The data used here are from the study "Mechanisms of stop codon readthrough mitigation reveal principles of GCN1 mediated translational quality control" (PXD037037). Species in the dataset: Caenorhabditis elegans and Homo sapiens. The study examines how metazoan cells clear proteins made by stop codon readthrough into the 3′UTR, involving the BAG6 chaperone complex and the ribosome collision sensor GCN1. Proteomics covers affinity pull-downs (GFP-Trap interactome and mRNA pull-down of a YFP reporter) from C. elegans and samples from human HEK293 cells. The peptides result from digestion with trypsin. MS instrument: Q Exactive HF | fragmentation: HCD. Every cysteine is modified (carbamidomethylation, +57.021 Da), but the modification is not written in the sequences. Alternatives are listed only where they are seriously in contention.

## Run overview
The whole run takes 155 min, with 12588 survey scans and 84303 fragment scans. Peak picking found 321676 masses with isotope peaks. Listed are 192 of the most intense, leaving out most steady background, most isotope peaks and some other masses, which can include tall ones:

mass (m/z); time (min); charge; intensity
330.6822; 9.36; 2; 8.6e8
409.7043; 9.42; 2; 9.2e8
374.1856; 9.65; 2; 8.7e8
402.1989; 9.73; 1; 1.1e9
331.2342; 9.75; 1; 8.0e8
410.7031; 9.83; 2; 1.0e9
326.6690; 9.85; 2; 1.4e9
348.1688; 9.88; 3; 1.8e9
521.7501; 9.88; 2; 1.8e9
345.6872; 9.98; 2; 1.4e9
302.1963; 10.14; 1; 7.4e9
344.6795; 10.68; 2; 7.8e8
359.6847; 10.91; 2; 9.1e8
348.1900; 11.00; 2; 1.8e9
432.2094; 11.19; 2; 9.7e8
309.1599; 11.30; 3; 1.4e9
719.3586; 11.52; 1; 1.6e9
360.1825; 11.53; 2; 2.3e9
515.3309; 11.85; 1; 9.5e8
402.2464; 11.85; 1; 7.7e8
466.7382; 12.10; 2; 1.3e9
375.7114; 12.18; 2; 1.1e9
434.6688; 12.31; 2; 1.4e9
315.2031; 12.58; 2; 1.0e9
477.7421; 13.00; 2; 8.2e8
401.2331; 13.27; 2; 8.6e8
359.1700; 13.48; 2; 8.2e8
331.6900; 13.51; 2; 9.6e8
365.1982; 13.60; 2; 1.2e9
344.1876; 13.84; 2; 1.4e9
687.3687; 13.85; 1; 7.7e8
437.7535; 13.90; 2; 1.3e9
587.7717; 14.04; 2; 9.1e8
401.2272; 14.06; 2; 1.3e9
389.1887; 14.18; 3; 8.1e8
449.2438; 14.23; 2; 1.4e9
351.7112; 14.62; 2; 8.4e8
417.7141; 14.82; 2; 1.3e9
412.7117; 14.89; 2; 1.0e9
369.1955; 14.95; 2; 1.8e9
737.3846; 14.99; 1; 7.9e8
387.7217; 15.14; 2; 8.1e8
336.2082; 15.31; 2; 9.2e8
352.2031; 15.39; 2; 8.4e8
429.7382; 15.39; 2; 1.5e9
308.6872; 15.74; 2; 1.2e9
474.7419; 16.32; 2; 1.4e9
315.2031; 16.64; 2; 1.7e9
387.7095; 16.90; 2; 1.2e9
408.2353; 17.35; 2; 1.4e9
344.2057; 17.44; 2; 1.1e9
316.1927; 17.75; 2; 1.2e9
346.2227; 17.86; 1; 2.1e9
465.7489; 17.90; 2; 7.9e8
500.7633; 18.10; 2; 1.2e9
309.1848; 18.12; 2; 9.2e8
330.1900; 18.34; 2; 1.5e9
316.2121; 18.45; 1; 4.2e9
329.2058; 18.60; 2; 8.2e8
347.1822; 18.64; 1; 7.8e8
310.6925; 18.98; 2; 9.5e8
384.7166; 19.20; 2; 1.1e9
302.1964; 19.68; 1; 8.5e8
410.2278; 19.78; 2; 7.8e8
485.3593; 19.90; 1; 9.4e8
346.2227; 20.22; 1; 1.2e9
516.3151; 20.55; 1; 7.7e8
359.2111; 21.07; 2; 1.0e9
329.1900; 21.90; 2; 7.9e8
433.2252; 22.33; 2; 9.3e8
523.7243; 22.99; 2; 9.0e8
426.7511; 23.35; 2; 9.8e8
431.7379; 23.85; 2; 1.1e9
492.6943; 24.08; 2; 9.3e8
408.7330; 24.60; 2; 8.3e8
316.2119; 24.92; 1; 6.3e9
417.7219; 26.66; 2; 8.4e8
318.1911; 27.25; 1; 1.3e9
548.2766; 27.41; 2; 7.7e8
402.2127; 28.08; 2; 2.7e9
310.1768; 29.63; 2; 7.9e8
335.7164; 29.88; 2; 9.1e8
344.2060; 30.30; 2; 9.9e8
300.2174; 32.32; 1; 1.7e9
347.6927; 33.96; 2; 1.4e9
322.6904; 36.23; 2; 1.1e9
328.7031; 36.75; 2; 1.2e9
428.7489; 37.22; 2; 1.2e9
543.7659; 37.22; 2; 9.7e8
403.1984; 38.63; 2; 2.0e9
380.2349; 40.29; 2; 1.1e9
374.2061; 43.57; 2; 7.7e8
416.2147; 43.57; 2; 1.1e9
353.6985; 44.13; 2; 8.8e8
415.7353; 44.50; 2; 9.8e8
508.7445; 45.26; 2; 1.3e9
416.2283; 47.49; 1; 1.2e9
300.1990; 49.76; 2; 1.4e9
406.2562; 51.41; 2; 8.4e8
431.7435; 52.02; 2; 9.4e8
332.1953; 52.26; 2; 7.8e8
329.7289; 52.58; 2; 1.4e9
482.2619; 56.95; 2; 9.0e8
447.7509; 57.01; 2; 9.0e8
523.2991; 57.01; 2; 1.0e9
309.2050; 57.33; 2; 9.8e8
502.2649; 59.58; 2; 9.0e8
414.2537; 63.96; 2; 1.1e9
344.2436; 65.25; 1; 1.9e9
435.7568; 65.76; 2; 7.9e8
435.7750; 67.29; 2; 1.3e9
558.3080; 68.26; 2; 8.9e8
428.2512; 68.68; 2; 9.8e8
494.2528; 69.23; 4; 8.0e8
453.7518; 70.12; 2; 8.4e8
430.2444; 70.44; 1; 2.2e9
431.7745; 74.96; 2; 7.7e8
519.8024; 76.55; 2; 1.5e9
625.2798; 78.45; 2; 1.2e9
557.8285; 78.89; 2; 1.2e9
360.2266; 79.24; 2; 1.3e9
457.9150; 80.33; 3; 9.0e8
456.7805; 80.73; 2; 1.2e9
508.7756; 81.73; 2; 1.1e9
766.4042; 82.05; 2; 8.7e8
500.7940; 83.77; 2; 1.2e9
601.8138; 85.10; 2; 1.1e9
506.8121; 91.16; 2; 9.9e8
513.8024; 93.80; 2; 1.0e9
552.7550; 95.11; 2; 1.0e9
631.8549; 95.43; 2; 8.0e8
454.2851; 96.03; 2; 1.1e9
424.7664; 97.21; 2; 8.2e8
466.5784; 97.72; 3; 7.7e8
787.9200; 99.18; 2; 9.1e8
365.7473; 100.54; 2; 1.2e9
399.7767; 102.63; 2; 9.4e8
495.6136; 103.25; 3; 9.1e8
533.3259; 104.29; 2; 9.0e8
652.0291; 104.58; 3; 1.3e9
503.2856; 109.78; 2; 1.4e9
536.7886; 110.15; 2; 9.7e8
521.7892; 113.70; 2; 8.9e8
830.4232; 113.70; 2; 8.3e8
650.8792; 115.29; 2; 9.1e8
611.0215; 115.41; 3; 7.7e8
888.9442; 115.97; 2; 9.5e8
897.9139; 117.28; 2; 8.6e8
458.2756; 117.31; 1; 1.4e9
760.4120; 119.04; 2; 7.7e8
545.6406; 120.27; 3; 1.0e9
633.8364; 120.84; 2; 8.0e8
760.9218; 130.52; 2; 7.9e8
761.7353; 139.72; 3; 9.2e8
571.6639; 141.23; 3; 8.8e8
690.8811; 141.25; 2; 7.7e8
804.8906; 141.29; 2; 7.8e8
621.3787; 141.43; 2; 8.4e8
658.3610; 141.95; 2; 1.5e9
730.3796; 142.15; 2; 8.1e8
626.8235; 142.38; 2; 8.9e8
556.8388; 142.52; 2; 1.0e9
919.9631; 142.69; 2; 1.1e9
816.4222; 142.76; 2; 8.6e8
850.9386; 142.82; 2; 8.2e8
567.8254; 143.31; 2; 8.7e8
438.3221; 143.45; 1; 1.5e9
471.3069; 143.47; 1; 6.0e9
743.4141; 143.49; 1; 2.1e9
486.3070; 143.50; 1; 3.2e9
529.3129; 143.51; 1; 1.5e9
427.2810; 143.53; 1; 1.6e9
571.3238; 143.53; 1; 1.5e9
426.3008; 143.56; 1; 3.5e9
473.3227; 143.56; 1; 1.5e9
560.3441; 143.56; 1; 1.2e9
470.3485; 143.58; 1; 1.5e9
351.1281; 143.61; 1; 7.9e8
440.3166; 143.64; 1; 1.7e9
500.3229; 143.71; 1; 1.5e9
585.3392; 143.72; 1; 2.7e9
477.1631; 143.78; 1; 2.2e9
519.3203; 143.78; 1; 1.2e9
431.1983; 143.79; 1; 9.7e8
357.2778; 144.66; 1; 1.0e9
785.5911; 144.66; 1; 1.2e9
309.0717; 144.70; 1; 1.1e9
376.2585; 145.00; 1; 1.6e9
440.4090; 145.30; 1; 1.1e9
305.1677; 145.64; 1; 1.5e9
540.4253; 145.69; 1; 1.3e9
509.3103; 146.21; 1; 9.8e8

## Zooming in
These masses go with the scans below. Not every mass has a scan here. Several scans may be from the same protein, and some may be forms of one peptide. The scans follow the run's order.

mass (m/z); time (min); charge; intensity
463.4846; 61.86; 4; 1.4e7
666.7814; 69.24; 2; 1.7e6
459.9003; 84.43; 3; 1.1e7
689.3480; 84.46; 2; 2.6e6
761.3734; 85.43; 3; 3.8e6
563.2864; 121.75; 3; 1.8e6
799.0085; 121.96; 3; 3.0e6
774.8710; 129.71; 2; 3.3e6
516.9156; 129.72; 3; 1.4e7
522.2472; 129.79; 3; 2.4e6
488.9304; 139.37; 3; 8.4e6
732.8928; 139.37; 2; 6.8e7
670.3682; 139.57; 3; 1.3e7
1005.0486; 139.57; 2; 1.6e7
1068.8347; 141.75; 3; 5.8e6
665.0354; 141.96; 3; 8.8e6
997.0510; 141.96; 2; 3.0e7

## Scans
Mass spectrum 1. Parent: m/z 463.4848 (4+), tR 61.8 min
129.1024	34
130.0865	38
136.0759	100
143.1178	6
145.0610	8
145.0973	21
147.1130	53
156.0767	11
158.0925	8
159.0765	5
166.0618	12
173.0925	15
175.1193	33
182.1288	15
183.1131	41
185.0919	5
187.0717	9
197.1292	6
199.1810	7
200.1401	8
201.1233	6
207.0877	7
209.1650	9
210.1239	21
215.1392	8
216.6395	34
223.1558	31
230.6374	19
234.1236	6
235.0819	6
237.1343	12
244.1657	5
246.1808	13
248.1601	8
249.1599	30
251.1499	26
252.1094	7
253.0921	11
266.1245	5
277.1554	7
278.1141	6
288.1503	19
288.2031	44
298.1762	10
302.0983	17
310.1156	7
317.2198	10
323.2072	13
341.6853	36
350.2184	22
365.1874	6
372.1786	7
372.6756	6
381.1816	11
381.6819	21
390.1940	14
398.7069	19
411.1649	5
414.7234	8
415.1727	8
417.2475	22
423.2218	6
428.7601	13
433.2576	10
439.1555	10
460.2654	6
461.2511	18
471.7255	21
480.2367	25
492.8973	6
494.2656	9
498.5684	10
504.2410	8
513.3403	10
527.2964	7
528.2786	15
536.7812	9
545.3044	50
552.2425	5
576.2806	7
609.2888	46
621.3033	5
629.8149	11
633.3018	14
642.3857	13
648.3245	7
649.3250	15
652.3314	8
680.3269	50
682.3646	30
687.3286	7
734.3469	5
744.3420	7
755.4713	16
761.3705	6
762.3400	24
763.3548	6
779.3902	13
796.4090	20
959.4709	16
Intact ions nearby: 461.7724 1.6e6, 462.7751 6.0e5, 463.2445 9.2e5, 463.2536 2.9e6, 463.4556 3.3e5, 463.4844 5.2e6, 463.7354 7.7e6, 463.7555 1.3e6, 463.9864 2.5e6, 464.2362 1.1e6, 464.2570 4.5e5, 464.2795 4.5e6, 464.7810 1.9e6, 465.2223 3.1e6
Annotated peaks: y1 +R at 175.1193, y2 +L at 288.2031, y3 +E at 417.2475, y4 +Q at 545.3044, y5 +H at 682.3646, y5^2 at 341.6853, y6 +N at 796.4090, y6^2 at 398.7069, y7 +Y at 959.4709, y7^2 at 480.2367, y8^2 +I at 536.7812, y10^2 +GE at 629.8149, y11^2 +N[+0.9840] at 687.3286, y12^3 +H at 504.2410, y1-17 at 158.0925, y4-18 at 527.2964, y4-17 at 528.2786, y6-17 at 779.3902, y7-17^2 at 471.7255, y10-17^2 at 621.3033, b2-18 at 210.1239, b3-18 at 323.2072, b4-18 at 460.2654, b4-17 at 461.2511, b4-18^2 at 230.6374, b5-17 at 576.2806, b5-18^2 at 288.1503, b6-17 at 633.3018, b7-17 at 762.3400, b7-18^2 at 381.1816, a2 at 200.1401, int(GE-28) at 159.0765, int(GE) at 187.0717, int(IH-28) at 223.1558, int(IY-28) at 249.1599, int(IH) at 251.1499, int(NH) at 252.1094, int(HN[+0.9840]) at 253.0921, int(HQ) at 266.1245, int(IY) at 277.1554, int(YN) at 278.1141, int(N[+0.9840]GE) at 302.0983, int(HN[+0.9840]G) at 310.1156, int(VIH) at 350.2184, int(YNH) at 415.1727, int(HN[+0.9840]GE) at 439.1555, immonium Y at 136.0759
Sequences that fit:
* QVIHN[+0.9840]GEIYNHQELR | 99%

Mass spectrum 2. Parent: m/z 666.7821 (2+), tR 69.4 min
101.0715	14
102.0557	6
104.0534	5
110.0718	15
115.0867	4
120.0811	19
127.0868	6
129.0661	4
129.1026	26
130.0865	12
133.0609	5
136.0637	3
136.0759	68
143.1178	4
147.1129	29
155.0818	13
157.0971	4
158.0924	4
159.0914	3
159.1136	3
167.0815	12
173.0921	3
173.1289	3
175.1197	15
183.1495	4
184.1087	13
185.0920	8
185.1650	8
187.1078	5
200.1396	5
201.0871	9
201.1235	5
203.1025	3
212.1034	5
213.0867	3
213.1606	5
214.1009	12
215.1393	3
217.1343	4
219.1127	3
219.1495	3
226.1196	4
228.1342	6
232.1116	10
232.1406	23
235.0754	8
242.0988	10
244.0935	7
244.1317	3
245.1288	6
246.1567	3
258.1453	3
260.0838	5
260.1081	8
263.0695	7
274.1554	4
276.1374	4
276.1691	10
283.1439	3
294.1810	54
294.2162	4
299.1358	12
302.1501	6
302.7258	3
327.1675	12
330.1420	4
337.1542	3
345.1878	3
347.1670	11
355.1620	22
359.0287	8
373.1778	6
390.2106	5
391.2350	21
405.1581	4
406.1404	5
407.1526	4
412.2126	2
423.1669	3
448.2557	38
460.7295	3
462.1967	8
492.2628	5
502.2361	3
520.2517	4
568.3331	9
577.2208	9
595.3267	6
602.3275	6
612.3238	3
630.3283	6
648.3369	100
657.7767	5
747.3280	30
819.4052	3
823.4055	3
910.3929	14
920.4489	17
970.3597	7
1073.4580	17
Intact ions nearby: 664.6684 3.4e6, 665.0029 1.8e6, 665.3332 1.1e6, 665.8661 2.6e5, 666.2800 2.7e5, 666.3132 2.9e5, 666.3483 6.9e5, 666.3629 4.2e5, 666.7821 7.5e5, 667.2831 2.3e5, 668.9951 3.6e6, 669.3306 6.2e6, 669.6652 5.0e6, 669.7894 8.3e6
Annotated peaks: y1 +R at 175.1197, y2 +G at 232.1406, y3 +D at 347.1670, y4 +D at 462.1967, y5 +D at 577.2208, y7 +GI at 747.3280, y8 +Y at 910.3929, y9 +Y at 1073.4580, b2 +QM at 260.1081, b3 +Y at 423.1669, y1-17 at 158.0924, y3-17 at 330.1420, b2-18 at 242.0988, b3-18 at 405.1581, b3-17 at 406.1404, a1 at 101.0715, a2 at 232.1116, p-18^2 at 657.7767, immonium M at 104.0534, immonium Y at 136.0759
Sequences that fit:
* QMYYGIDDDGR | 99%

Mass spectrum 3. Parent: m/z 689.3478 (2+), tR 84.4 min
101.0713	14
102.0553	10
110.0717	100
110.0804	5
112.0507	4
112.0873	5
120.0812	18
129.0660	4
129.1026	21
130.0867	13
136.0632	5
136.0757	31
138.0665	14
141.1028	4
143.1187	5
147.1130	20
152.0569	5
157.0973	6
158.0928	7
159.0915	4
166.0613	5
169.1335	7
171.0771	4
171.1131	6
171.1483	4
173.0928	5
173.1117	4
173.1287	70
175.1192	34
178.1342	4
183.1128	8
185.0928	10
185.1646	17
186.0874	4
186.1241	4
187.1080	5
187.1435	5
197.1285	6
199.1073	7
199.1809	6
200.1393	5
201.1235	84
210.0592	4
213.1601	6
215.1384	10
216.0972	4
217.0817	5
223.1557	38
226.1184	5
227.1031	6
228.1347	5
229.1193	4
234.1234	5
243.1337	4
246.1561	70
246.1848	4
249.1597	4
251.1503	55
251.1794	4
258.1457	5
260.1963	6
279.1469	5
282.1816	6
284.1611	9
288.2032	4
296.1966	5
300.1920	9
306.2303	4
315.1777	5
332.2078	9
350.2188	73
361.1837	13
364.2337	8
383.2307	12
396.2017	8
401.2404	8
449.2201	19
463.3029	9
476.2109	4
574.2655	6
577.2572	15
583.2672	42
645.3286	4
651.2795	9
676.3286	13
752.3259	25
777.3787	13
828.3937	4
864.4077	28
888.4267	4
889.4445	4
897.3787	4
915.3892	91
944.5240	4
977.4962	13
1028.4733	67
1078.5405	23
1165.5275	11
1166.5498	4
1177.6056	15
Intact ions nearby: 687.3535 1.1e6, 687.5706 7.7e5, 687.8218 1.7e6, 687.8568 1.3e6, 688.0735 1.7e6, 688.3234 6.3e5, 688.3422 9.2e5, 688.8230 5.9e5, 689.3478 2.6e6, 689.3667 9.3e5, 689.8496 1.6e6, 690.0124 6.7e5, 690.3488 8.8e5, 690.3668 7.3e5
Annotated peaks: none
Sequences that fit: unassigned

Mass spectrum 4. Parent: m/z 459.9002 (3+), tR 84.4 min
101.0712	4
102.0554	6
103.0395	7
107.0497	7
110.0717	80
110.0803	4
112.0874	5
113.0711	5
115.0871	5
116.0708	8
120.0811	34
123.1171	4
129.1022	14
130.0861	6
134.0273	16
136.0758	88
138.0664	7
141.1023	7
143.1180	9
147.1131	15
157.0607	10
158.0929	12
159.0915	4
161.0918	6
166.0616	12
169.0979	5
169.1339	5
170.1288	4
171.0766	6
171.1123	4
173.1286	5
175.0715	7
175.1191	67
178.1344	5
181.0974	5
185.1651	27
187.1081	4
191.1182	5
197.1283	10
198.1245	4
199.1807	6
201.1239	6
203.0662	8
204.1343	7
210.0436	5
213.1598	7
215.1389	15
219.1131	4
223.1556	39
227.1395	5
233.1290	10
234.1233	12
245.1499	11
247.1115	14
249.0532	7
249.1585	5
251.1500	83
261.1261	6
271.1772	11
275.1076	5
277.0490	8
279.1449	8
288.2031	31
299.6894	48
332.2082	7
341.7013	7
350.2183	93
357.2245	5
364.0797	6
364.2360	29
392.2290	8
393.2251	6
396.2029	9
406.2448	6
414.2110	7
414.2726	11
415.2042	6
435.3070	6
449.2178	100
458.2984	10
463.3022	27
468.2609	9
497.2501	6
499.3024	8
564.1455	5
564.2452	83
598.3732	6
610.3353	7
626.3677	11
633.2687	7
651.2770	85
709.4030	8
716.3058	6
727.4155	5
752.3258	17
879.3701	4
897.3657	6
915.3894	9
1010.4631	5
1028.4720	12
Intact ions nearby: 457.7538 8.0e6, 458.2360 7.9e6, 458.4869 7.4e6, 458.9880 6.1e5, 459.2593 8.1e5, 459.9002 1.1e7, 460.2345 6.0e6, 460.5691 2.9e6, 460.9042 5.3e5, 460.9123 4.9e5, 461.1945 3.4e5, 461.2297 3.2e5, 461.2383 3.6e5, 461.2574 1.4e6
Annotated peaks: none
Sequences that fit: unassigned

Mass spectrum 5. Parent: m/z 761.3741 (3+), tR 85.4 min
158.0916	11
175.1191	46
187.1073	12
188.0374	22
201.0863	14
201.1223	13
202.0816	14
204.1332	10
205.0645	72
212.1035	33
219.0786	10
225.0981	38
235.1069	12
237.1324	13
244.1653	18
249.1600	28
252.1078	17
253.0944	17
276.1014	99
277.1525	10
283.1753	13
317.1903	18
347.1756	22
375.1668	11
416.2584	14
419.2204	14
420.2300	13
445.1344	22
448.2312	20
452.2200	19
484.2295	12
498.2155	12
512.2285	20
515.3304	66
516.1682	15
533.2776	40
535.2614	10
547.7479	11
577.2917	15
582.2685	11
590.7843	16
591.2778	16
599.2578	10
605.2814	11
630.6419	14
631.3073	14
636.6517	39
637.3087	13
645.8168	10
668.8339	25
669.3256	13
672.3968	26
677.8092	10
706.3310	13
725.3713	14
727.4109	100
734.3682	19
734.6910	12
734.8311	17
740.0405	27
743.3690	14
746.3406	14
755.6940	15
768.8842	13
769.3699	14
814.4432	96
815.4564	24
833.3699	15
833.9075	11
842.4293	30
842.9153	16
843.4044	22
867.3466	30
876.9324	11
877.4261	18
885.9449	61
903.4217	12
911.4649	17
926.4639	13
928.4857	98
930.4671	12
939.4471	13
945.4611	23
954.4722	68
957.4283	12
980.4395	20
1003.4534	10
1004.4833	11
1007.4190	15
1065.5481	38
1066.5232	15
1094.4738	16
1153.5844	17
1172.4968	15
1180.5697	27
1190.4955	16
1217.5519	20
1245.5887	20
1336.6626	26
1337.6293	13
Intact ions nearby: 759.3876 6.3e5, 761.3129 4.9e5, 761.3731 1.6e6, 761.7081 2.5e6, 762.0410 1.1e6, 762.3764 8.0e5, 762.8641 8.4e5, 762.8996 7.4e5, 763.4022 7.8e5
Annotated peaks: y1 +R at 175.1191, y3 +AA at 317.1903, y4 +V at 416.2584, y5 +V at 515.3304, y7 +PD at 727.4109, y8 +S at 814.4432, y9 +N at 928.4857, y10 +H at 1065.5481, y10^2 at 533.2776, y11 +D at 1180.5697, y11^2 at 590.7843, y13 +GV at 1336.6626, y13^2 at 668.8339, y14^2 +I at 725.3713, y15^2 +S at 768.8842, y16^2 +F at 842.4293, y17^2 +S at 885.9449, y18^2 +H at 954.4722, b2 +GM[+15.9949] at 205.0645, b3 +A at 276.1014, b4 +V at 375.1668, b5 +H at 512.2285, b6 +S at 599.2578, b7 +F at 746.3406, b8 +S at 833.3699, b10 +IG at 1003.4534, b12 +VD at 1217.5519, b13^2 +H at 677.8092, b14^2 +N at 734.8311, y1-17 at 158.0916, y9-17 at 911.4649, y11-17^2 at 582.2685, y12-18^2 at 631.3073, y16-17^2 at 833.9075, y17-18^2 at 876.9324, y17-17^2 at 877.4261, y18-18^2 at 945.4611, b3-64 at 212.1035, b5-64 at 448.2312, b6-64 at 535.2614, a4 at 347.1756, p-64^3 at 740.0405, p-17^3 at 755.6940, int(SI) at 201.1223, int(NS) at 202.0816, int(M[+15.9949]A) at 219.0786, int(HS) at 225.0981, int(SF) at 235.1069, int(VH) at 237.1324, int(HN) at 252.1078, int(DH) at 253.0944
Sequences that fit:
* GM[+15.9949]AVHSFSIGVDHNSPDVVAAR | 99%

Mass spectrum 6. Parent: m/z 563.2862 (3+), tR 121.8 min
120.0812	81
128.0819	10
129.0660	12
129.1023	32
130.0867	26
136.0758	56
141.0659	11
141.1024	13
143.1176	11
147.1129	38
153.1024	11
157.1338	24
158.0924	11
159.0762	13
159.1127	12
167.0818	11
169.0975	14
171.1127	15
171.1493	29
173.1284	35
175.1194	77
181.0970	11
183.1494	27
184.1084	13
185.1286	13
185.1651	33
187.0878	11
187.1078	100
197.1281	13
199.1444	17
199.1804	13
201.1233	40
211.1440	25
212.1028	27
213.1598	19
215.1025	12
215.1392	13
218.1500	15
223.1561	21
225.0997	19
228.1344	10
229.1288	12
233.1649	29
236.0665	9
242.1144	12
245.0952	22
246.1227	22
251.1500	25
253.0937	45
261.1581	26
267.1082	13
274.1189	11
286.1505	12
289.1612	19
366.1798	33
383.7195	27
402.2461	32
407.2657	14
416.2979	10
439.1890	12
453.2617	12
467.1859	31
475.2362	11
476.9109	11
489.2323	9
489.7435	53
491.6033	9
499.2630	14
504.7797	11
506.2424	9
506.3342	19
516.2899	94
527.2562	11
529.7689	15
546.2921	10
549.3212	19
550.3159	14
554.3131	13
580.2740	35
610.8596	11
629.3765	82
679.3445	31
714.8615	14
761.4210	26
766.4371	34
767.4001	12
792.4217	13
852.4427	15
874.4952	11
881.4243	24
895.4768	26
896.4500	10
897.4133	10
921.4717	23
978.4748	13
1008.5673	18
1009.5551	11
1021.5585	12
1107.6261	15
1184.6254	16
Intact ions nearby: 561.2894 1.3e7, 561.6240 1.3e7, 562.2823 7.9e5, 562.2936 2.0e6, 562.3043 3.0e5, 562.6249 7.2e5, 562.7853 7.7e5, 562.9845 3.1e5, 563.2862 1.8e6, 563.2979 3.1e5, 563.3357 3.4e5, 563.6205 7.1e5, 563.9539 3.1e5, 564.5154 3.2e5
Annotated peaks: y1 +K at 147.1129, y3 +IR at 416.2979, y6 +SEE at 761.4210, y7 +L at 874.4952, y8 +F at 1021.5585, y9 +Y at 1184.6254, y11^2 +PM[+15.9949] at 714.8615, y11^3 at 476.9109, b2 +AS at 159.0762, y1-18 at 129.1023, y1-17 at 130.0867, b2-18 at 141.0659, b3-18 at 242.1144, immonium F at 120.0812, immonium Y at 136.0758
Sequences that fit:
* ASTPM[+15.9949]YFLSEEIRK | 90%

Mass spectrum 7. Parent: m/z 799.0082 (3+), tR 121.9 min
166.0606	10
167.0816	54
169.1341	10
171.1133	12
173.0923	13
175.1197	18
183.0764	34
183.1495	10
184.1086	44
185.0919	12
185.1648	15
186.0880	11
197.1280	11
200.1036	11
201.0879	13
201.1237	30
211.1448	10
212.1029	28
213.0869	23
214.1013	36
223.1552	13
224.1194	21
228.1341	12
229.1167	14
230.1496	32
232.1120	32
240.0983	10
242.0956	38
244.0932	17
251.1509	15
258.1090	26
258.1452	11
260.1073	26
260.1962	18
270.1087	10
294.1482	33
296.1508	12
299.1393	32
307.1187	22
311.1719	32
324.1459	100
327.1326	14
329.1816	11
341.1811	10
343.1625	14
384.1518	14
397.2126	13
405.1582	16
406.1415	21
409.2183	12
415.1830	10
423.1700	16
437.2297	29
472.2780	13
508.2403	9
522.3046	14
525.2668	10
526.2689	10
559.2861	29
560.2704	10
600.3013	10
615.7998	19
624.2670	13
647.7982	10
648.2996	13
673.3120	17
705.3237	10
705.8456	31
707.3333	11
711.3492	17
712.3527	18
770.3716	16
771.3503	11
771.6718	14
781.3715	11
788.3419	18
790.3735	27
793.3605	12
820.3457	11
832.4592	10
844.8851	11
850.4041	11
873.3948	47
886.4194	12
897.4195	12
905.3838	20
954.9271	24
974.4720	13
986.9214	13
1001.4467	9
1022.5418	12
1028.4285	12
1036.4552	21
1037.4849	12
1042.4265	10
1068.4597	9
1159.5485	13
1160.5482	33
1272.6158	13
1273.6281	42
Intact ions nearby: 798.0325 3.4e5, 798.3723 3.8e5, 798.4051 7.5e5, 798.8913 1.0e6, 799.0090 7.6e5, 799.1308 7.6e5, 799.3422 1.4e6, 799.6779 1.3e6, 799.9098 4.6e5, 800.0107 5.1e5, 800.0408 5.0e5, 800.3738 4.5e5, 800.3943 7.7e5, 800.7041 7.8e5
Annotated peaks: y2 +M[+15.9949]K at 294.1482, y3^2 +E at 212.1029, y5 +SN at 624.2670, y10^2 at 647.7982, y11^2 +D at 705.3237, y13^2 +DD at 820.3457, y15^2 +GI at 905.3838, y17^2 +YY at 1068.4597, b2 +QM at 260.1073, b3 +Y at 423.1700, b16^2 at 986.9214, y2-64 at 230.1496, y5-64 at 560.2704, y10-64^2 at 615.7998, y11-64^2 at 673.3120, y13-64^2 at 788.3419, y15-64^2 at 873.3948, y17-64^2 at 1036.4552, b2-18 at 242.0956, b3-18 at 405.1582, b3-17 at 406.1415, b17-18^2 at 1042.4265, a2 at 232.1120, y10^2 13C at 648.2996
Sequences that fit:
* QMYYGIDDDGRYFFSNEM[+15.9949]K | 99%

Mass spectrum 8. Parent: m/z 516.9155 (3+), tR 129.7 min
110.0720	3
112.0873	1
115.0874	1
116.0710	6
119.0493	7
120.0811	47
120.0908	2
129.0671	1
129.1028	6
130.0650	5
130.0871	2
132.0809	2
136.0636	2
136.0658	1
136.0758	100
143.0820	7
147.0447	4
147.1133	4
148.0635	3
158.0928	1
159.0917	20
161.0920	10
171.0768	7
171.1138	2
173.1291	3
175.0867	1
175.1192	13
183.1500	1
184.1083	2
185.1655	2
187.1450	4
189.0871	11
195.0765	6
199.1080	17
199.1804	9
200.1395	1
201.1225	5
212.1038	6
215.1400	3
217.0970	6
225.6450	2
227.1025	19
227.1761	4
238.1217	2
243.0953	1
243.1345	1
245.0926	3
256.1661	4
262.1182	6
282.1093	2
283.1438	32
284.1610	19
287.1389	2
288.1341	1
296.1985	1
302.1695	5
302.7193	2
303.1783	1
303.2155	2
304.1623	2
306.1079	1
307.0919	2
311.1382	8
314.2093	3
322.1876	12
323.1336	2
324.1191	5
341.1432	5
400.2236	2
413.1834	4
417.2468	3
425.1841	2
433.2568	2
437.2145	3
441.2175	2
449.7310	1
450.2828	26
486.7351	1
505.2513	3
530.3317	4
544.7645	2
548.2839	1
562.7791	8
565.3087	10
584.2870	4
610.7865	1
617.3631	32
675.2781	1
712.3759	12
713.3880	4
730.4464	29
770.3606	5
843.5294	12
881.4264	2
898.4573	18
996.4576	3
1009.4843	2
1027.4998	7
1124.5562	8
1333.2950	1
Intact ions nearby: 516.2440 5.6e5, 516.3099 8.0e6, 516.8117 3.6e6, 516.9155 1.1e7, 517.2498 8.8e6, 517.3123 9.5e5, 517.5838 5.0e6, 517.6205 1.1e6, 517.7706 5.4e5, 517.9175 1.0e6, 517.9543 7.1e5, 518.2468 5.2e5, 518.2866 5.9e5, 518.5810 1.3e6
Annotated peaks: y1 +K at 147.1133, y2 +R at 303.2155, y3 +F at 450.2828, y3^2 at 225.6450, y4 +D at 565.3087, y5 +F at 712.3759, y6 +W at 898.4573, y6^2 at 449.7310, y7 +E at 1027.4998, y8 +P at 1124.5562, y8^2 at 562.7791, b2 +YF at 311.1382, b3 +N at 425.1841, y1-18 at 129.1028, y1-17 at 130.0871, y3-17 at 433.2568, y4-17 at 548.2839, y6-17 at 881.4264, y6-17^2 at 441.2175, y7-18 at 1009.4843, y7-18^2 at 505.2513, y9-18^2 at 610.7865, a2 at 283.1438, int(NP-28) at 184.1083, int(PE-28) at 199.1080, int(NP) at 212.1038, int(PE) at 227.1025, int(FN) at 262.1182, int(NPE-18) at 323.1336, int(NPE) at 341.1432, int(PEW) at 413.1834, int(PEWFD) at 675.2781, immonium R-17 at 112.0873, immonium F at 120.0811, immonium Y at 136.0758, immonium W at 159.0917
Sequences that fit:
* YFNPEWFDFRK | 99%
Further peaks fit a co-eluting peptide: STIISLLER, charge 2, m/z 516.31; its peaks: y1 at 175.1192, b2 at 189.0871, b3 at 302.1695, y2 at 304.1623, y3 at 417.2468, y4 at 530.3317, y5 at 617.3631, y6 at 730.4464, y7 at 843.5294

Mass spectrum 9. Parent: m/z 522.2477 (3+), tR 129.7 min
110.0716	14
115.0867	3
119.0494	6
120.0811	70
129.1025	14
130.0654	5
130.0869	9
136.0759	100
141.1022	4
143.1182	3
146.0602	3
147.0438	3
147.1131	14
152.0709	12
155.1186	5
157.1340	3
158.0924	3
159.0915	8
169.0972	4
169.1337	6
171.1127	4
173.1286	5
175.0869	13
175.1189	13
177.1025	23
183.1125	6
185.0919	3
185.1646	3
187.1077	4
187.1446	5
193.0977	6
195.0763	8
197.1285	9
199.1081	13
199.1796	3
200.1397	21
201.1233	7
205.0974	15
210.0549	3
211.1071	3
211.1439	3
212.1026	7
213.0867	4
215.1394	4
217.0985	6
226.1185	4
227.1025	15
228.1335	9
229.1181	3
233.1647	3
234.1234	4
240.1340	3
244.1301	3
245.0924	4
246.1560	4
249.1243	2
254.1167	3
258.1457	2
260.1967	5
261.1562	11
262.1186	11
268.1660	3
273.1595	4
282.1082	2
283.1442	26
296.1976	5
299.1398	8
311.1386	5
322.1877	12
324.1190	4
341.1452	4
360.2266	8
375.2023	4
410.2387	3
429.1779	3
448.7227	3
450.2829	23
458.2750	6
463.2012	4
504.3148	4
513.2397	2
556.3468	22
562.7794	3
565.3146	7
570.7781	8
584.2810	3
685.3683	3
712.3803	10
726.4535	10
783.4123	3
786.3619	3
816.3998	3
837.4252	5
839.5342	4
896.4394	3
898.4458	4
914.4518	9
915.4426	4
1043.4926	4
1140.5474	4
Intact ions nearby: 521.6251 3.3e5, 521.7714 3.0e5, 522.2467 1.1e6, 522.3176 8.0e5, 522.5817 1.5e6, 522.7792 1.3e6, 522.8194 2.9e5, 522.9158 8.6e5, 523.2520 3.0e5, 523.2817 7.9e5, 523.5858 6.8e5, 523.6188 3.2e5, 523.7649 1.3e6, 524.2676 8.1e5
Compared with scan 8, this peptide measures about 16.00 Da heavier. Shared peaks include that scan's b2, y1, y3, y4 and y5. Moved by the same mass, divided by the ion's charge: that scan's y6 to 914.4518, y7 to 1043.4926, y8 to 1140.5474, y8^2 to 570.7781.
Annotated peaks: y1 +K at 147.1131, y3 +FR at 450.2829, y4 +D at 565.3146, y5 +F at 712.3803, y6 +W[+15.9949] at 914.4518, y7 +E at 1043.4926, y8 +P at 1140.5474, y8^2 at 570.7781, b2 +YF at 311.1386, y1-18 at 129.1025, y1-17 at 130.0869, y6-18 at 896.4394, y6-18^2 at 448.7227, a2 at 283.1442, int(NPE) at 341.1452, int(PEW[+15.9949]) at 429.1779, immonium F at 120.0811, immonium Y at 136.0759, immonium W at 159.0915
Sequences that fit:
* YFNPEW[+15.9949]FDFRK | 75%
* anything else | 25%

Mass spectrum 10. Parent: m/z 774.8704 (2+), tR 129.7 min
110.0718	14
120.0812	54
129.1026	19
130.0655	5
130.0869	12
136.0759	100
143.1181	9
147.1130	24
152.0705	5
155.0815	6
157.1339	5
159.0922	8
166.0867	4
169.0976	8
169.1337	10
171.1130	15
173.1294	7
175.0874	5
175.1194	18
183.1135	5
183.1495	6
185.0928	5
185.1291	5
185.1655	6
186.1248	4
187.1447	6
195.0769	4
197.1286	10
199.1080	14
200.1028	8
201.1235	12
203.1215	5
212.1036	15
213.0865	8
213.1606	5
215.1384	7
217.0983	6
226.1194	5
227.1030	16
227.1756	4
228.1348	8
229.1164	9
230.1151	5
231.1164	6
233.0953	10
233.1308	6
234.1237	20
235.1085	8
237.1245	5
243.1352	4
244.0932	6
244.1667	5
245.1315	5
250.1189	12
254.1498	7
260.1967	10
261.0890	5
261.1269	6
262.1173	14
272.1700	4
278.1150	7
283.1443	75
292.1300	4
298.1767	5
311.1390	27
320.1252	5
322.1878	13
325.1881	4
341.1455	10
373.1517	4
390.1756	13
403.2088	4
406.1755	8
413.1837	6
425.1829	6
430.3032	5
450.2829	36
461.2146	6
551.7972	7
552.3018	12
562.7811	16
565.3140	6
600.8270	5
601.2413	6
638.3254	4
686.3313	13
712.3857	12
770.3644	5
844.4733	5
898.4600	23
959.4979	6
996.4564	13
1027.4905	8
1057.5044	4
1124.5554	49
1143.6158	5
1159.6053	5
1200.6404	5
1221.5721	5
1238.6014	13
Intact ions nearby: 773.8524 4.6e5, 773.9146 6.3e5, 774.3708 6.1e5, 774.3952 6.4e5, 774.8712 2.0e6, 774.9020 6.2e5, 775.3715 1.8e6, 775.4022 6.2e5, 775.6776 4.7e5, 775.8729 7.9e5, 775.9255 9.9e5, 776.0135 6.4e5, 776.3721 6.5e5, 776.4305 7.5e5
Same neutral mass as scan 8, at another charge and at about the same time. The peaks in common include scan 8's b3, y1, y3, y4, y5, y6, y8 and y8^2.
Annotated peaks: y1 +K at 147.1130, y3 +FR at 450.2829, y4 +D at 565.3140, y5 +F at 712.3857, y6 +W at 898.4600, y8 +PE at 1124.5554, y8^2 at 562.7811, y9 +N at 1238.6014, b2 +YF at 311.1390, b3 +N at 425.1829, y1-18 at 129.1026, y1-17 at 130.0869, y9-17 at 1221.5721, a2 at 283.1443, int(PE-28) at 199.1080, int(NP) at 212.1036, int(PE) at 227.1030, int(FN-28) at 234.1237, int(FN) at 262.1173, int(NPE) at 341.1455, int(PEW) at 413.1837, immonium F at 120.0812, immonium Y at 136.0759, immonium W at 159.0922
Sequences that fit:
* YFNPEWFDFRK | 99%

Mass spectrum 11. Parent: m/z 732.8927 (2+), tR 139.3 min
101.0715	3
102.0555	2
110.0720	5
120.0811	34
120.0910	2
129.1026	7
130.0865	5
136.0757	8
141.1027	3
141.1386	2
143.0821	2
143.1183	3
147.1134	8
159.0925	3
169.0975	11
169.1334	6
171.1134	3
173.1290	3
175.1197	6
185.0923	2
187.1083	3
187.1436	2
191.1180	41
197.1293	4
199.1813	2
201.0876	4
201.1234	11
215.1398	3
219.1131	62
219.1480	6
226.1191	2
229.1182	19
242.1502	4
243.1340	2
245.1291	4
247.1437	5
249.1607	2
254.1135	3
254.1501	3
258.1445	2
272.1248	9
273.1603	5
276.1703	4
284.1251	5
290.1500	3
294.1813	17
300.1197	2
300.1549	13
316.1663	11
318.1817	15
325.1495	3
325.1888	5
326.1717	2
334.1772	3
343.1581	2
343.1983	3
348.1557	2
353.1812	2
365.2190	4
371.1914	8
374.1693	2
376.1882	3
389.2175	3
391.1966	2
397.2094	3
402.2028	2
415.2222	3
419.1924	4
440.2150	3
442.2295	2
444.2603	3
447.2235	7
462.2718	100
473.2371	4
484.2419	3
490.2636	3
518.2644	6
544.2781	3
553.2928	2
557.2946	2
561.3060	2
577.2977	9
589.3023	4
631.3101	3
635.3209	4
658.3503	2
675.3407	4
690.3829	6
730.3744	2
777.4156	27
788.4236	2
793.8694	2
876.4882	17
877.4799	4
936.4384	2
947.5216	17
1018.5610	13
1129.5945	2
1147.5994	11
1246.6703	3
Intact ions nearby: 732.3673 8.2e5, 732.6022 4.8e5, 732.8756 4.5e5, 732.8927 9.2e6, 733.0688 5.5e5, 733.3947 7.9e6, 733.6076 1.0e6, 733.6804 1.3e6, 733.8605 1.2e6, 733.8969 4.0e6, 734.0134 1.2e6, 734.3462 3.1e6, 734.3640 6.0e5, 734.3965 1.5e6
Annotated peaks: y1 +K at 147.1134, y2 +F at 294.1813, y3 +A at 365.2190, y4 +P at 462.2718, y5 +D at 577.2977, y6 +L at 690.3829, y7 +S at 777.4156, y8 +V at 876.4882, y9 +A at 947.5216, y10 +A at 1018.5610, y11 +E at 1147.5994, y12 +V at 1246.6703, b2 +AF at 219.1131, b3 +V at 318.1817, b4 +E at 447.2235, b5 +A at 518.2644, b6 +A at 589.3023, y1-18 at 129.1026, y1-17 at 130.0865, y2-18 at 276.1703, y4-18 at 444.2603, y11-18 at 1129.5945, a2 at 191.1180, a5 at 490.2636, a6 at 561.3060, int(PA-28) at 141.1027, int(AA) at 143.0821, int(AV-28) at 143.1183, int(PA) at 169.0975, int(AV) at 171.1134, int(SL-28) at 173.1290, int(VS) at 187.1083, int(EA) at 201.0876, int(SL) at 201.1234, int(FV-28) at 219.1480, int(VE) at 229.1182, int(AAV) at 242.1502, int(FV) at 247.1437, int(EAA-18) at 254.1135, int(AVS) at 258.1445, int(EAA) at 272.1248, int(DPA) at 284.1251, int(VEA) at 300.1549, int(PAF) at 316.1663, int(LDP) at 326.1717, int(VEAA) at 371.1914, int(FVE) at 376.1882, int(LDPA) at 397.2094, int(VSLD) at 415.2222, immonium E at 102.0555, immonium F at 120.0811
Sequences that fit:
* AFVEAAVSLDPAFK | 99%

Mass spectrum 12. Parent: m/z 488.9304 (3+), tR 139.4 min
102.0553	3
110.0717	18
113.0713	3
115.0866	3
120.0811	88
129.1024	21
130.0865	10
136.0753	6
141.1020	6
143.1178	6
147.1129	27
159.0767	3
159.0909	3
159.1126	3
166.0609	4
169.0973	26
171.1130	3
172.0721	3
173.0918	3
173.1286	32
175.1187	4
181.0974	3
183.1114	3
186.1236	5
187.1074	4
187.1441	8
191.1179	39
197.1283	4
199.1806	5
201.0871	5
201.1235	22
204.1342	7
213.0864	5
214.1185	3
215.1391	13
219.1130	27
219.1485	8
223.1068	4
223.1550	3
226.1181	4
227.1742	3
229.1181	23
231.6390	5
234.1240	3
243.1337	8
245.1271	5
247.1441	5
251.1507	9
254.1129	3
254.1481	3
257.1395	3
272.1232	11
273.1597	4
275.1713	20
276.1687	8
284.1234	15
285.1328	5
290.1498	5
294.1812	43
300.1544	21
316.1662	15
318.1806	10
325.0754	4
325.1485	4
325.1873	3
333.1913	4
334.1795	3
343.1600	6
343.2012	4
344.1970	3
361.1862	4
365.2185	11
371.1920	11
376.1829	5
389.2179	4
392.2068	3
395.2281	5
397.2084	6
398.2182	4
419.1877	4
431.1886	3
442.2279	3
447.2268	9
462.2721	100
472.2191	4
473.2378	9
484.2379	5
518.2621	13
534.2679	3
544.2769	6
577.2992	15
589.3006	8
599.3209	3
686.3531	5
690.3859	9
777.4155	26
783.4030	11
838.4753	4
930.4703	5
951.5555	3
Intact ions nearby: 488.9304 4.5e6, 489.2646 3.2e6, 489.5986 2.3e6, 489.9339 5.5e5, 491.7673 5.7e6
Same neutral mass as scan 11, in a different charge state and at about the same time. The peaks in common include that scan's b6, y1, y2, y3, y4, y5, y6 and y7.
Annotated peaks: y1 +K at 147.1129, y2 +F at 294.1812, y3 +A at 365.2185, y3^2 at 183.1114, y4 +P at 462.2721, y4^2 at 231.6390, y5 +D at 577.2992, y6 +L at 690.3859, y7 +S at 777.4155, b2 +AF at 219.1130, b3 +V at 318.1806, b4 +E at 447.2268, b5 +A at 518.2621, b6 +A at 589.3006, y1-18 at 129.1024, y1-17 at 130.0865, y2-18 at 276.1687, a2 at 191.1179, int(PA-28) at 141.1020, int(AV-28) at 143.1178, int(VS-28) at 159.1126, int(PA) at 169.0973, int(AV) at 171.1130, int(EA-28) at 173.0918, int(SL-28) at 173.1286, int(VS) at 187.1074, int(EA) at 201.0871, int(SL) at 201.1235, int(DP) at 213.0864, int(FV-28) at 219.1485, int(VE) at 229.1181, int(FV) at 247.1441, int(EAA-18) at 254.1129, int(EAA) at 272.1232, int(DPA) at 284.1234, int(VEA) at 300.1544, int(PAF) at 316.1662, int(VEAA) at 371.1920, int(LDPA) at 397.2084, immonium E at 102.0553, immonium F at 120.0811
Sequences that fit:
* AFVEAAVSLDPAFK | 99%

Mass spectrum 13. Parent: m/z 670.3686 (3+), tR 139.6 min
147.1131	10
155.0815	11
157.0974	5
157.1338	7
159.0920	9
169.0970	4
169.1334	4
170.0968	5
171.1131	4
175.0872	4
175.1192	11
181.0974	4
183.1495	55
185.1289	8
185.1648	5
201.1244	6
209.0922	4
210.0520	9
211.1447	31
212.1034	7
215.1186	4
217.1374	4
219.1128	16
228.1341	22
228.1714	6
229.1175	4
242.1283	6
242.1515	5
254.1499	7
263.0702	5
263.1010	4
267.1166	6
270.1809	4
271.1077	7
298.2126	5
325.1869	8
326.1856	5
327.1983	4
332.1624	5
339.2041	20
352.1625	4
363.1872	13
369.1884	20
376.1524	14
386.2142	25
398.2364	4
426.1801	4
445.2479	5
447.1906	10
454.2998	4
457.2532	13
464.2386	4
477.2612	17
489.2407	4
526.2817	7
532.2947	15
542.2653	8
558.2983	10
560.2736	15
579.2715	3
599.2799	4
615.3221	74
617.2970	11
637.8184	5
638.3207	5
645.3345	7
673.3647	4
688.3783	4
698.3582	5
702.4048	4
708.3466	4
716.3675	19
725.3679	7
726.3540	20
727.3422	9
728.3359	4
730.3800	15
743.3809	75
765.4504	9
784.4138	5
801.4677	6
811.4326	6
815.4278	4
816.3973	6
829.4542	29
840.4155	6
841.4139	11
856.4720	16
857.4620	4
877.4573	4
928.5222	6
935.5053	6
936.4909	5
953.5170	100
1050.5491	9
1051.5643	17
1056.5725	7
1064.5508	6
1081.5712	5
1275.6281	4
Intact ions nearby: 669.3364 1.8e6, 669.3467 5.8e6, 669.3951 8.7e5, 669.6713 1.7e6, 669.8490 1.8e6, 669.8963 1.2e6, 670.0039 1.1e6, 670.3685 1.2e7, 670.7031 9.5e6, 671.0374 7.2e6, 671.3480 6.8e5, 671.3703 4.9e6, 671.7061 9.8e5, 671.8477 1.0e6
Annotated peaks: y1 +R at 175.1192, y3 +PN at 386.2142, y4 +A at 457.2532, y5 +T at 558.2983, y6 +G at 615.3221, y7 +Q at 743.3809, y8 +L at 856.4720, y9 +P at 953.5170, y9^2 at 477.2612, y10 +Q at 1081.5712, b2 +LA at 185.1289, b3 +I at 298.2126, b4 +M[+15.9949] at 445.2479, b5 +D at 560.2736, b6 +L at 673.3647, b7 +G at 730.3800, b8 +V at 829.4542, b9 +V at 928.5222, b10 +Q at 1056.5725, y3-17 at 369.1884, y7-18 at 725.3679, y7-17 at 726.3540, y7-18^2 at 363.1872, y9-18 at 935.5053, y9-17 at 936.4909, y10-17 at 1064.5508, b5-18 at 542.2653, b8-64 at 765.4504, b8-18 at 811.4326, a2 at 157.1338, int(GV) at 157.0974, int(AP) at 169.0970, int(LG) at 171.1131, int(PL-28) at 183.1495, int(DL-28) at 201.1244, int(PL) at 211.1447, int(PN) at 212.1034, int(VQ) at 228.1341, int(DL) at 229.1175, int(LQ) at 242.1515, int(M[+15.9949]D) at 263.0702, int(LGV) at 270.1809, int(VQP) at 325.1869, int(AIM[+15.9949]) at 332.1624, int(QPL) at 339.2041, int(IM[+15.9949]D) at 376.1524, int(AIM[+15.9949]D) at 447.1906, int(IM[+15.9949]DL) at 489.2407
Sequences that fit:
* LAIM[+15.9949]DLGVVQPLQGTAPNR | 99%

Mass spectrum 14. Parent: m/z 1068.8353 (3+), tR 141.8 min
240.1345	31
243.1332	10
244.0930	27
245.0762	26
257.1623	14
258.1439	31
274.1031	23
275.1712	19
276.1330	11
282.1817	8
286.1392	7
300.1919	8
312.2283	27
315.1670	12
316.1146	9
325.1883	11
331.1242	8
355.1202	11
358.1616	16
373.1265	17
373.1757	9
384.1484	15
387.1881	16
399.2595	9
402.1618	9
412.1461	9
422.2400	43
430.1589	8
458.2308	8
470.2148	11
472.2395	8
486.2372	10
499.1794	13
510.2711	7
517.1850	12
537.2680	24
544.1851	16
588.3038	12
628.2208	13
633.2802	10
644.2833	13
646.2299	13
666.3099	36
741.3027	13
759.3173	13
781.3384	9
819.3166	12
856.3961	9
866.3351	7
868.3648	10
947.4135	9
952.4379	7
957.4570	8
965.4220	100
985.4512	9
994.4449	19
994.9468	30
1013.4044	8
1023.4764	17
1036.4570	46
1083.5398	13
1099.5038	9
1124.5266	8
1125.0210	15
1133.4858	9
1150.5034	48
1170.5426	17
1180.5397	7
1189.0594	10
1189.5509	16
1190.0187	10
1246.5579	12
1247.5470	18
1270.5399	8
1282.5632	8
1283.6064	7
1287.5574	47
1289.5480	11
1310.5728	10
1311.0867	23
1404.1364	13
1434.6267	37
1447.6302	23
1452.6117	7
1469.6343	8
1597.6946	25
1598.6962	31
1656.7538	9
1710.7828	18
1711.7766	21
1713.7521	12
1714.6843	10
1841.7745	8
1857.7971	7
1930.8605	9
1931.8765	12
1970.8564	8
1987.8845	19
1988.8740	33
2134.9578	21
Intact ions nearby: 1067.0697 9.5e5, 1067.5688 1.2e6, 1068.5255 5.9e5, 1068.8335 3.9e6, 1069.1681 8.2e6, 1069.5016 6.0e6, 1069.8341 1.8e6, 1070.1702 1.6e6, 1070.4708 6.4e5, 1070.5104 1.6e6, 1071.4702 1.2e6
Annotated peaks: y2 +QK at 275.1712, y3 +F at 422.2400, y4 +D at 537.2680, y5 +E at 666.3099, y6 +D at 781.3384, y7 +S at 868.3648, y8 +P at 965.4220, y9 +A at 1036.4570, y10 +N at 1150.5034, y11 +H at 1287.5574, y11^2 at 644.2833, y12 +F at 1434.6267, y13 +Y at 1597.6946, y14 +L at 1710.7828, y16 +GY at 1930.8605, y17 +G at 1987.8845, y17^2 at 994.4449, y18 +F at 2134.9578, y19^2 +I at 1124.5266, y21^2 +DE at 1246.5579, y23^2 +GA at 1310.5728, b3 +VVL at 312.2283, b4 +S at 399.2595, b10 at 957.4570, y2-18 at 257.1623, y2-17 at 258.1439, y8-18 at 947.4135, y10-17 at 1133.4858, y11-17 at 1270.5399, y17-17 at 1970.8564, y20-17^2 at 1180.5397, int(EI) at 243.1332, int(GEG) at 244.0930, int(DE) at 245.0762, int(SGE) at 274.1031, int(FQ) at 276.1330, int(VLS-18) at 282.1817, int(VLS) at 300.1919, int(ADE) at 316.1146, int(SGEG) at 331.1242, int(DEI) at 358.1616, int(LSGE) at 387.1881, int(FHNA) at 470.2148, int(PSDED) at 544.1851, y17^2 13C at 994.9468, y19^2 13C at 1125.0210, y13 13C at 1598.6962, y14 13C at 1711.7766, y16 13C at 1931.8765, y17 13C at 1988.8740
Sequences that fit:
* VVLSGEGADEIFGGYLYFHNAPSDEDFQK | 99%

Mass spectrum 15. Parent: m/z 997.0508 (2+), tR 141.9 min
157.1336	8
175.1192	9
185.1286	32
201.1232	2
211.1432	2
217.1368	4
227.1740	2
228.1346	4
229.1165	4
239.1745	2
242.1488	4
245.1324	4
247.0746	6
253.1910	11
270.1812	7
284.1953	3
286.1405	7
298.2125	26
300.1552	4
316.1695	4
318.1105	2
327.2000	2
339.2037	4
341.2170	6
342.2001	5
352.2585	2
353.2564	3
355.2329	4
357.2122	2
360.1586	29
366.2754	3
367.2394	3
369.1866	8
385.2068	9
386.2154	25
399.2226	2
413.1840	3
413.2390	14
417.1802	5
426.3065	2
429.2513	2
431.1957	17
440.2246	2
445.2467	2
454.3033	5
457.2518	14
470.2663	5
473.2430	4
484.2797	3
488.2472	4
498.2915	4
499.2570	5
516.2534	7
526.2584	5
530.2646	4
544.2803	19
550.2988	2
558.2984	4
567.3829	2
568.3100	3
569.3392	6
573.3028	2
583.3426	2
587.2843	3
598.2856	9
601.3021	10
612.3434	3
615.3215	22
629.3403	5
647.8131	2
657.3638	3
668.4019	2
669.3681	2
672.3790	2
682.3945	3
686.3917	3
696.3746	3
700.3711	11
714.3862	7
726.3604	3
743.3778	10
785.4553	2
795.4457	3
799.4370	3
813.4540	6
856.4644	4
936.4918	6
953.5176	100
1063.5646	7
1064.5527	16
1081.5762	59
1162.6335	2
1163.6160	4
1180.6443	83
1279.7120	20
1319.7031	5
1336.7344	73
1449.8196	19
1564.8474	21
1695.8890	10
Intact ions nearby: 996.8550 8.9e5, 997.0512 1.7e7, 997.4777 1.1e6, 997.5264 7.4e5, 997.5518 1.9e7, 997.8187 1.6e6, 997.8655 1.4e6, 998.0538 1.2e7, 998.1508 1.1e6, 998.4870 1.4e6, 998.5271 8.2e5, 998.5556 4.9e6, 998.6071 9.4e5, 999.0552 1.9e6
Compared with scan 13, the neutral mass is about 16.00 Da lighter. The peaks in common include that scan's y3, y4, y5, y6, y7, y8, y9 and y10. Moved by the same mass: scan 13's b4 to 429.2513, b5 to 544.2803, b6 to 657.3638, b7 to 714.3862, b8 to 813.4540.
Annotated peaks: y1 +R at 175.1192, y3 +PN at 386.2154, y4 +A at 457.2518, y5 +T at 558.2984, y6 +G at 615.3215, y7 +Q at 743.3778, y8 +L at 856.4644, y9 +P at 953.5176, y10 +Q at 1081.5762, y11 +V at 1180.6443, y12 +V at 1279.7120, y13 +G at 1336.7344, y14 +L at 1449.8196, y15 +D at 1564.8474, y16 +M at 1695.8890, b2 +LA at 185.1286, b3 +I at 298.2125, b4 +M at 429.2513, b5 +D at 544.2803, b6 +L at 657.3638, b7 +G at 714.3862, b8 +V at 813.4540, y3-17 at 369.1866, y4-17 at 440.2246, y7-17 at 726.3604, y9-17 at 936.4918, y10-18 at 1063.5646, y10-17 at 1064.5527, y11-18 at 1162.6335, y11-17 at 1163.6160, y13-17 at 1319.7031, b7-18 at 696.3746, b8-18 at 795.4457, a2 at 157.1336, a7 at 686.3917, a8 at 785.4553, int(DL-28) at 201.1232, int(PL) at 211.1432, int(IM-28) at 217.1368, int(VQ) at 228.1346, int(DL) at 229.1165, int(LQ) at 242.1488, int(IM) at 245.1324, int(MD) at 247.0746, int(LGV) at 270.1812, int(DLG) at 286.1405, int(AIM) at 316.1695, int(QPL) at 339.2037, int(IMD) at 360.1586, int(DLGV) at 385.2068, int(MDLG) at 417.1802, int(AIMD) at 431.1957, int(IMDL) at 473.2430, int(PLQGTA) at 568.3100
Sequences that fit:
* LAIMDLGVVQPLQGTAPNR | 99%

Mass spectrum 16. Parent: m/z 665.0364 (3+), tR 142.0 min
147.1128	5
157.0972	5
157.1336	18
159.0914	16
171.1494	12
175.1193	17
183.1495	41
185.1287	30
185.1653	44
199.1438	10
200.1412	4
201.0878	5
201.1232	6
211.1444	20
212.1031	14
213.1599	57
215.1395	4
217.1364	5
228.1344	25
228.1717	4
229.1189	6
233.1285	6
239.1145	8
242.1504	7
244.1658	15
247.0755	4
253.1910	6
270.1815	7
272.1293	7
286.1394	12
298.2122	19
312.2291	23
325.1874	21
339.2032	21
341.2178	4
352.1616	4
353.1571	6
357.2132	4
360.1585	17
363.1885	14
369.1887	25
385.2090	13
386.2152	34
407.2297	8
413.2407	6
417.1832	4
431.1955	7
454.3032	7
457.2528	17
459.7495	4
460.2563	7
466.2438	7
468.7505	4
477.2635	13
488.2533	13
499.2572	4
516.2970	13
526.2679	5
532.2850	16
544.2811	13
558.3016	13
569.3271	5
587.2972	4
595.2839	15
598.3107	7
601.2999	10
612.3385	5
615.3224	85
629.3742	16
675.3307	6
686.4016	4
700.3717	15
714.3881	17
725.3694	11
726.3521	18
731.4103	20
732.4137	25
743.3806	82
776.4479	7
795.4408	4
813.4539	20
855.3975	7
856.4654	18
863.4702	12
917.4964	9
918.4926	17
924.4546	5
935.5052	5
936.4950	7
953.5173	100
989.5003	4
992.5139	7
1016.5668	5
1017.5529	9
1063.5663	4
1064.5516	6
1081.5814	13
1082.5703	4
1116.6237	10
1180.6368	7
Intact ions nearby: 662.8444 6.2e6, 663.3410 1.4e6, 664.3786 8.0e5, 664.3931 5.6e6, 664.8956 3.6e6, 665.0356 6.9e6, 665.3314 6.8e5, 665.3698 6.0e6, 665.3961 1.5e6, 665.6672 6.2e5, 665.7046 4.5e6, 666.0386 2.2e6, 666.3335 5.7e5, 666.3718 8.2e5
The same neutral mass as scan 15, at another charge and at about the same time. The peaks in common include scan 15's y4, y5, y6, y7, y8, y9, y10 and y11.
Annotated peaks: y1 +R at 175.1193, y3 +PN at 386.2152, y4 +A at 457.2528, y5 +T at 558.3016, y6 +G at 615.3224, y7 +Q at 743.3806, y8 +L at 856.4654, y9 +P at 953.5173, y9^2 at 477.2635, y10 +Q at 1081.5814, y11 +V at 1180.6368, b2 +LA at 185.1287, b3 +I at 298.2122, b5 +MD at 544.2811, b7 +LG at 714.3881, b8 +V at 813.4539, y3-17 at 369.1887, y7-18 at 725.3694, y7-17 at 726.3521, y7-18^2 at 363.1885, y9-18 at 935.5052, y9-17 at 936.4950, y9-17^2 at 468.7505, y10-18 at 1063.5663, y10-17 at 1064.5516, y10-18^2 at 532.2850, b5-18 at 526.2679, b8-18 at 795.4408, a2 at 157.1336, int(GV) at 157.0972, int(VV-28) at 171.1494, int(PL-28) at 183.1495, int(VV) at 199.1438, int(VQ-28) at 200.1412, int(DL-28) at 201.1232, int(PL) at 211.1444, int(PN) at 212.1031, int(VQ) at 228.1344, int(DL) at 229.1189, int(LQ) at 242.1504, int(MD) at 247.0755, int(LGV) at 270.1815, int(DLG) at 286.1394, int(VQP) at 325.1874, int(QPL) at 339.2032, int(IMD) at 360.1585, int(DLGV) at 385.2090, int(MDLG) at 417.1832, int(AIMD) at 431.1955
Sequences that fit:
* LAIMDLGVVQPLQGTAPNR | 99%

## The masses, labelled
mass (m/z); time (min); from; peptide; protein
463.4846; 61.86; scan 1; QVIHN[+0.9840]GEIYNHQELR; asns-2
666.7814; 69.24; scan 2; QMYYGIDDDGR; asns-2
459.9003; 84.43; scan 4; unknown; -
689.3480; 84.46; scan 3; unknown; -
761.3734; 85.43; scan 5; GM[+15.9949]AVHSFSIGVDHNSPDVVAAR; asns-2
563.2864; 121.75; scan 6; ASTPM[+15.9949]YFLSEEIRK; asns-2
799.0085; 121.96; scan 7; QMYYGIDDDGRYFFSNEM[+15.9949]K; asns-2
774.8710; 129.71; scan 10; YFNPEWFDFRK; asns-2
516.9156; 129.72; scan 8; YFNPEWFDFRK; asns-2
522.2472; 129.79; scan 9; YFNPEW[+15.9949]FDFRK (uncertain); asns-2, if the peptide is right
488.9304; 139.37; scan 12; AFVEAAVSLDPAFK; asns-2
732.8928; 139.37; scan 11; AFVEAAVSLDPAFK; asns-2
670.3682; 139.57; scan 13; LAIM[+15.9949]DLGVVQPLQGTAPNR; asns-2
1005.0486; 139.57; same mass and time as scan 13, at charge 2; LAIM[+15.9949]DLGVVQPLQGTAPNR; asns-2
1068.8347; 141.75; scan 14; VVLSGEGADEIFGGYLYFHNAPSDEDFQK; asns-2
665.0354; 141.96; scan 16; LAIMDLGVVQPLQGTAPNR; asns-2
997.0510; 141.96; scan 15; LAIMDLGVVQPLQGTAPNR; asns-2

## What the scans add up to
- Scans 1, 2, 5, 6, 7, 8, 10, 11, 12, 13, 14, 15 and 16: 9 peptides of Asparagine synthetase [glutamine-hydrolyzing] (asns-2, Q21463). These scans cover residues 55-88, 147-165, 194-204, 257-278, 319-332, 337-365 and 401-414 of its 567 residues. Scan 9 may belong here too.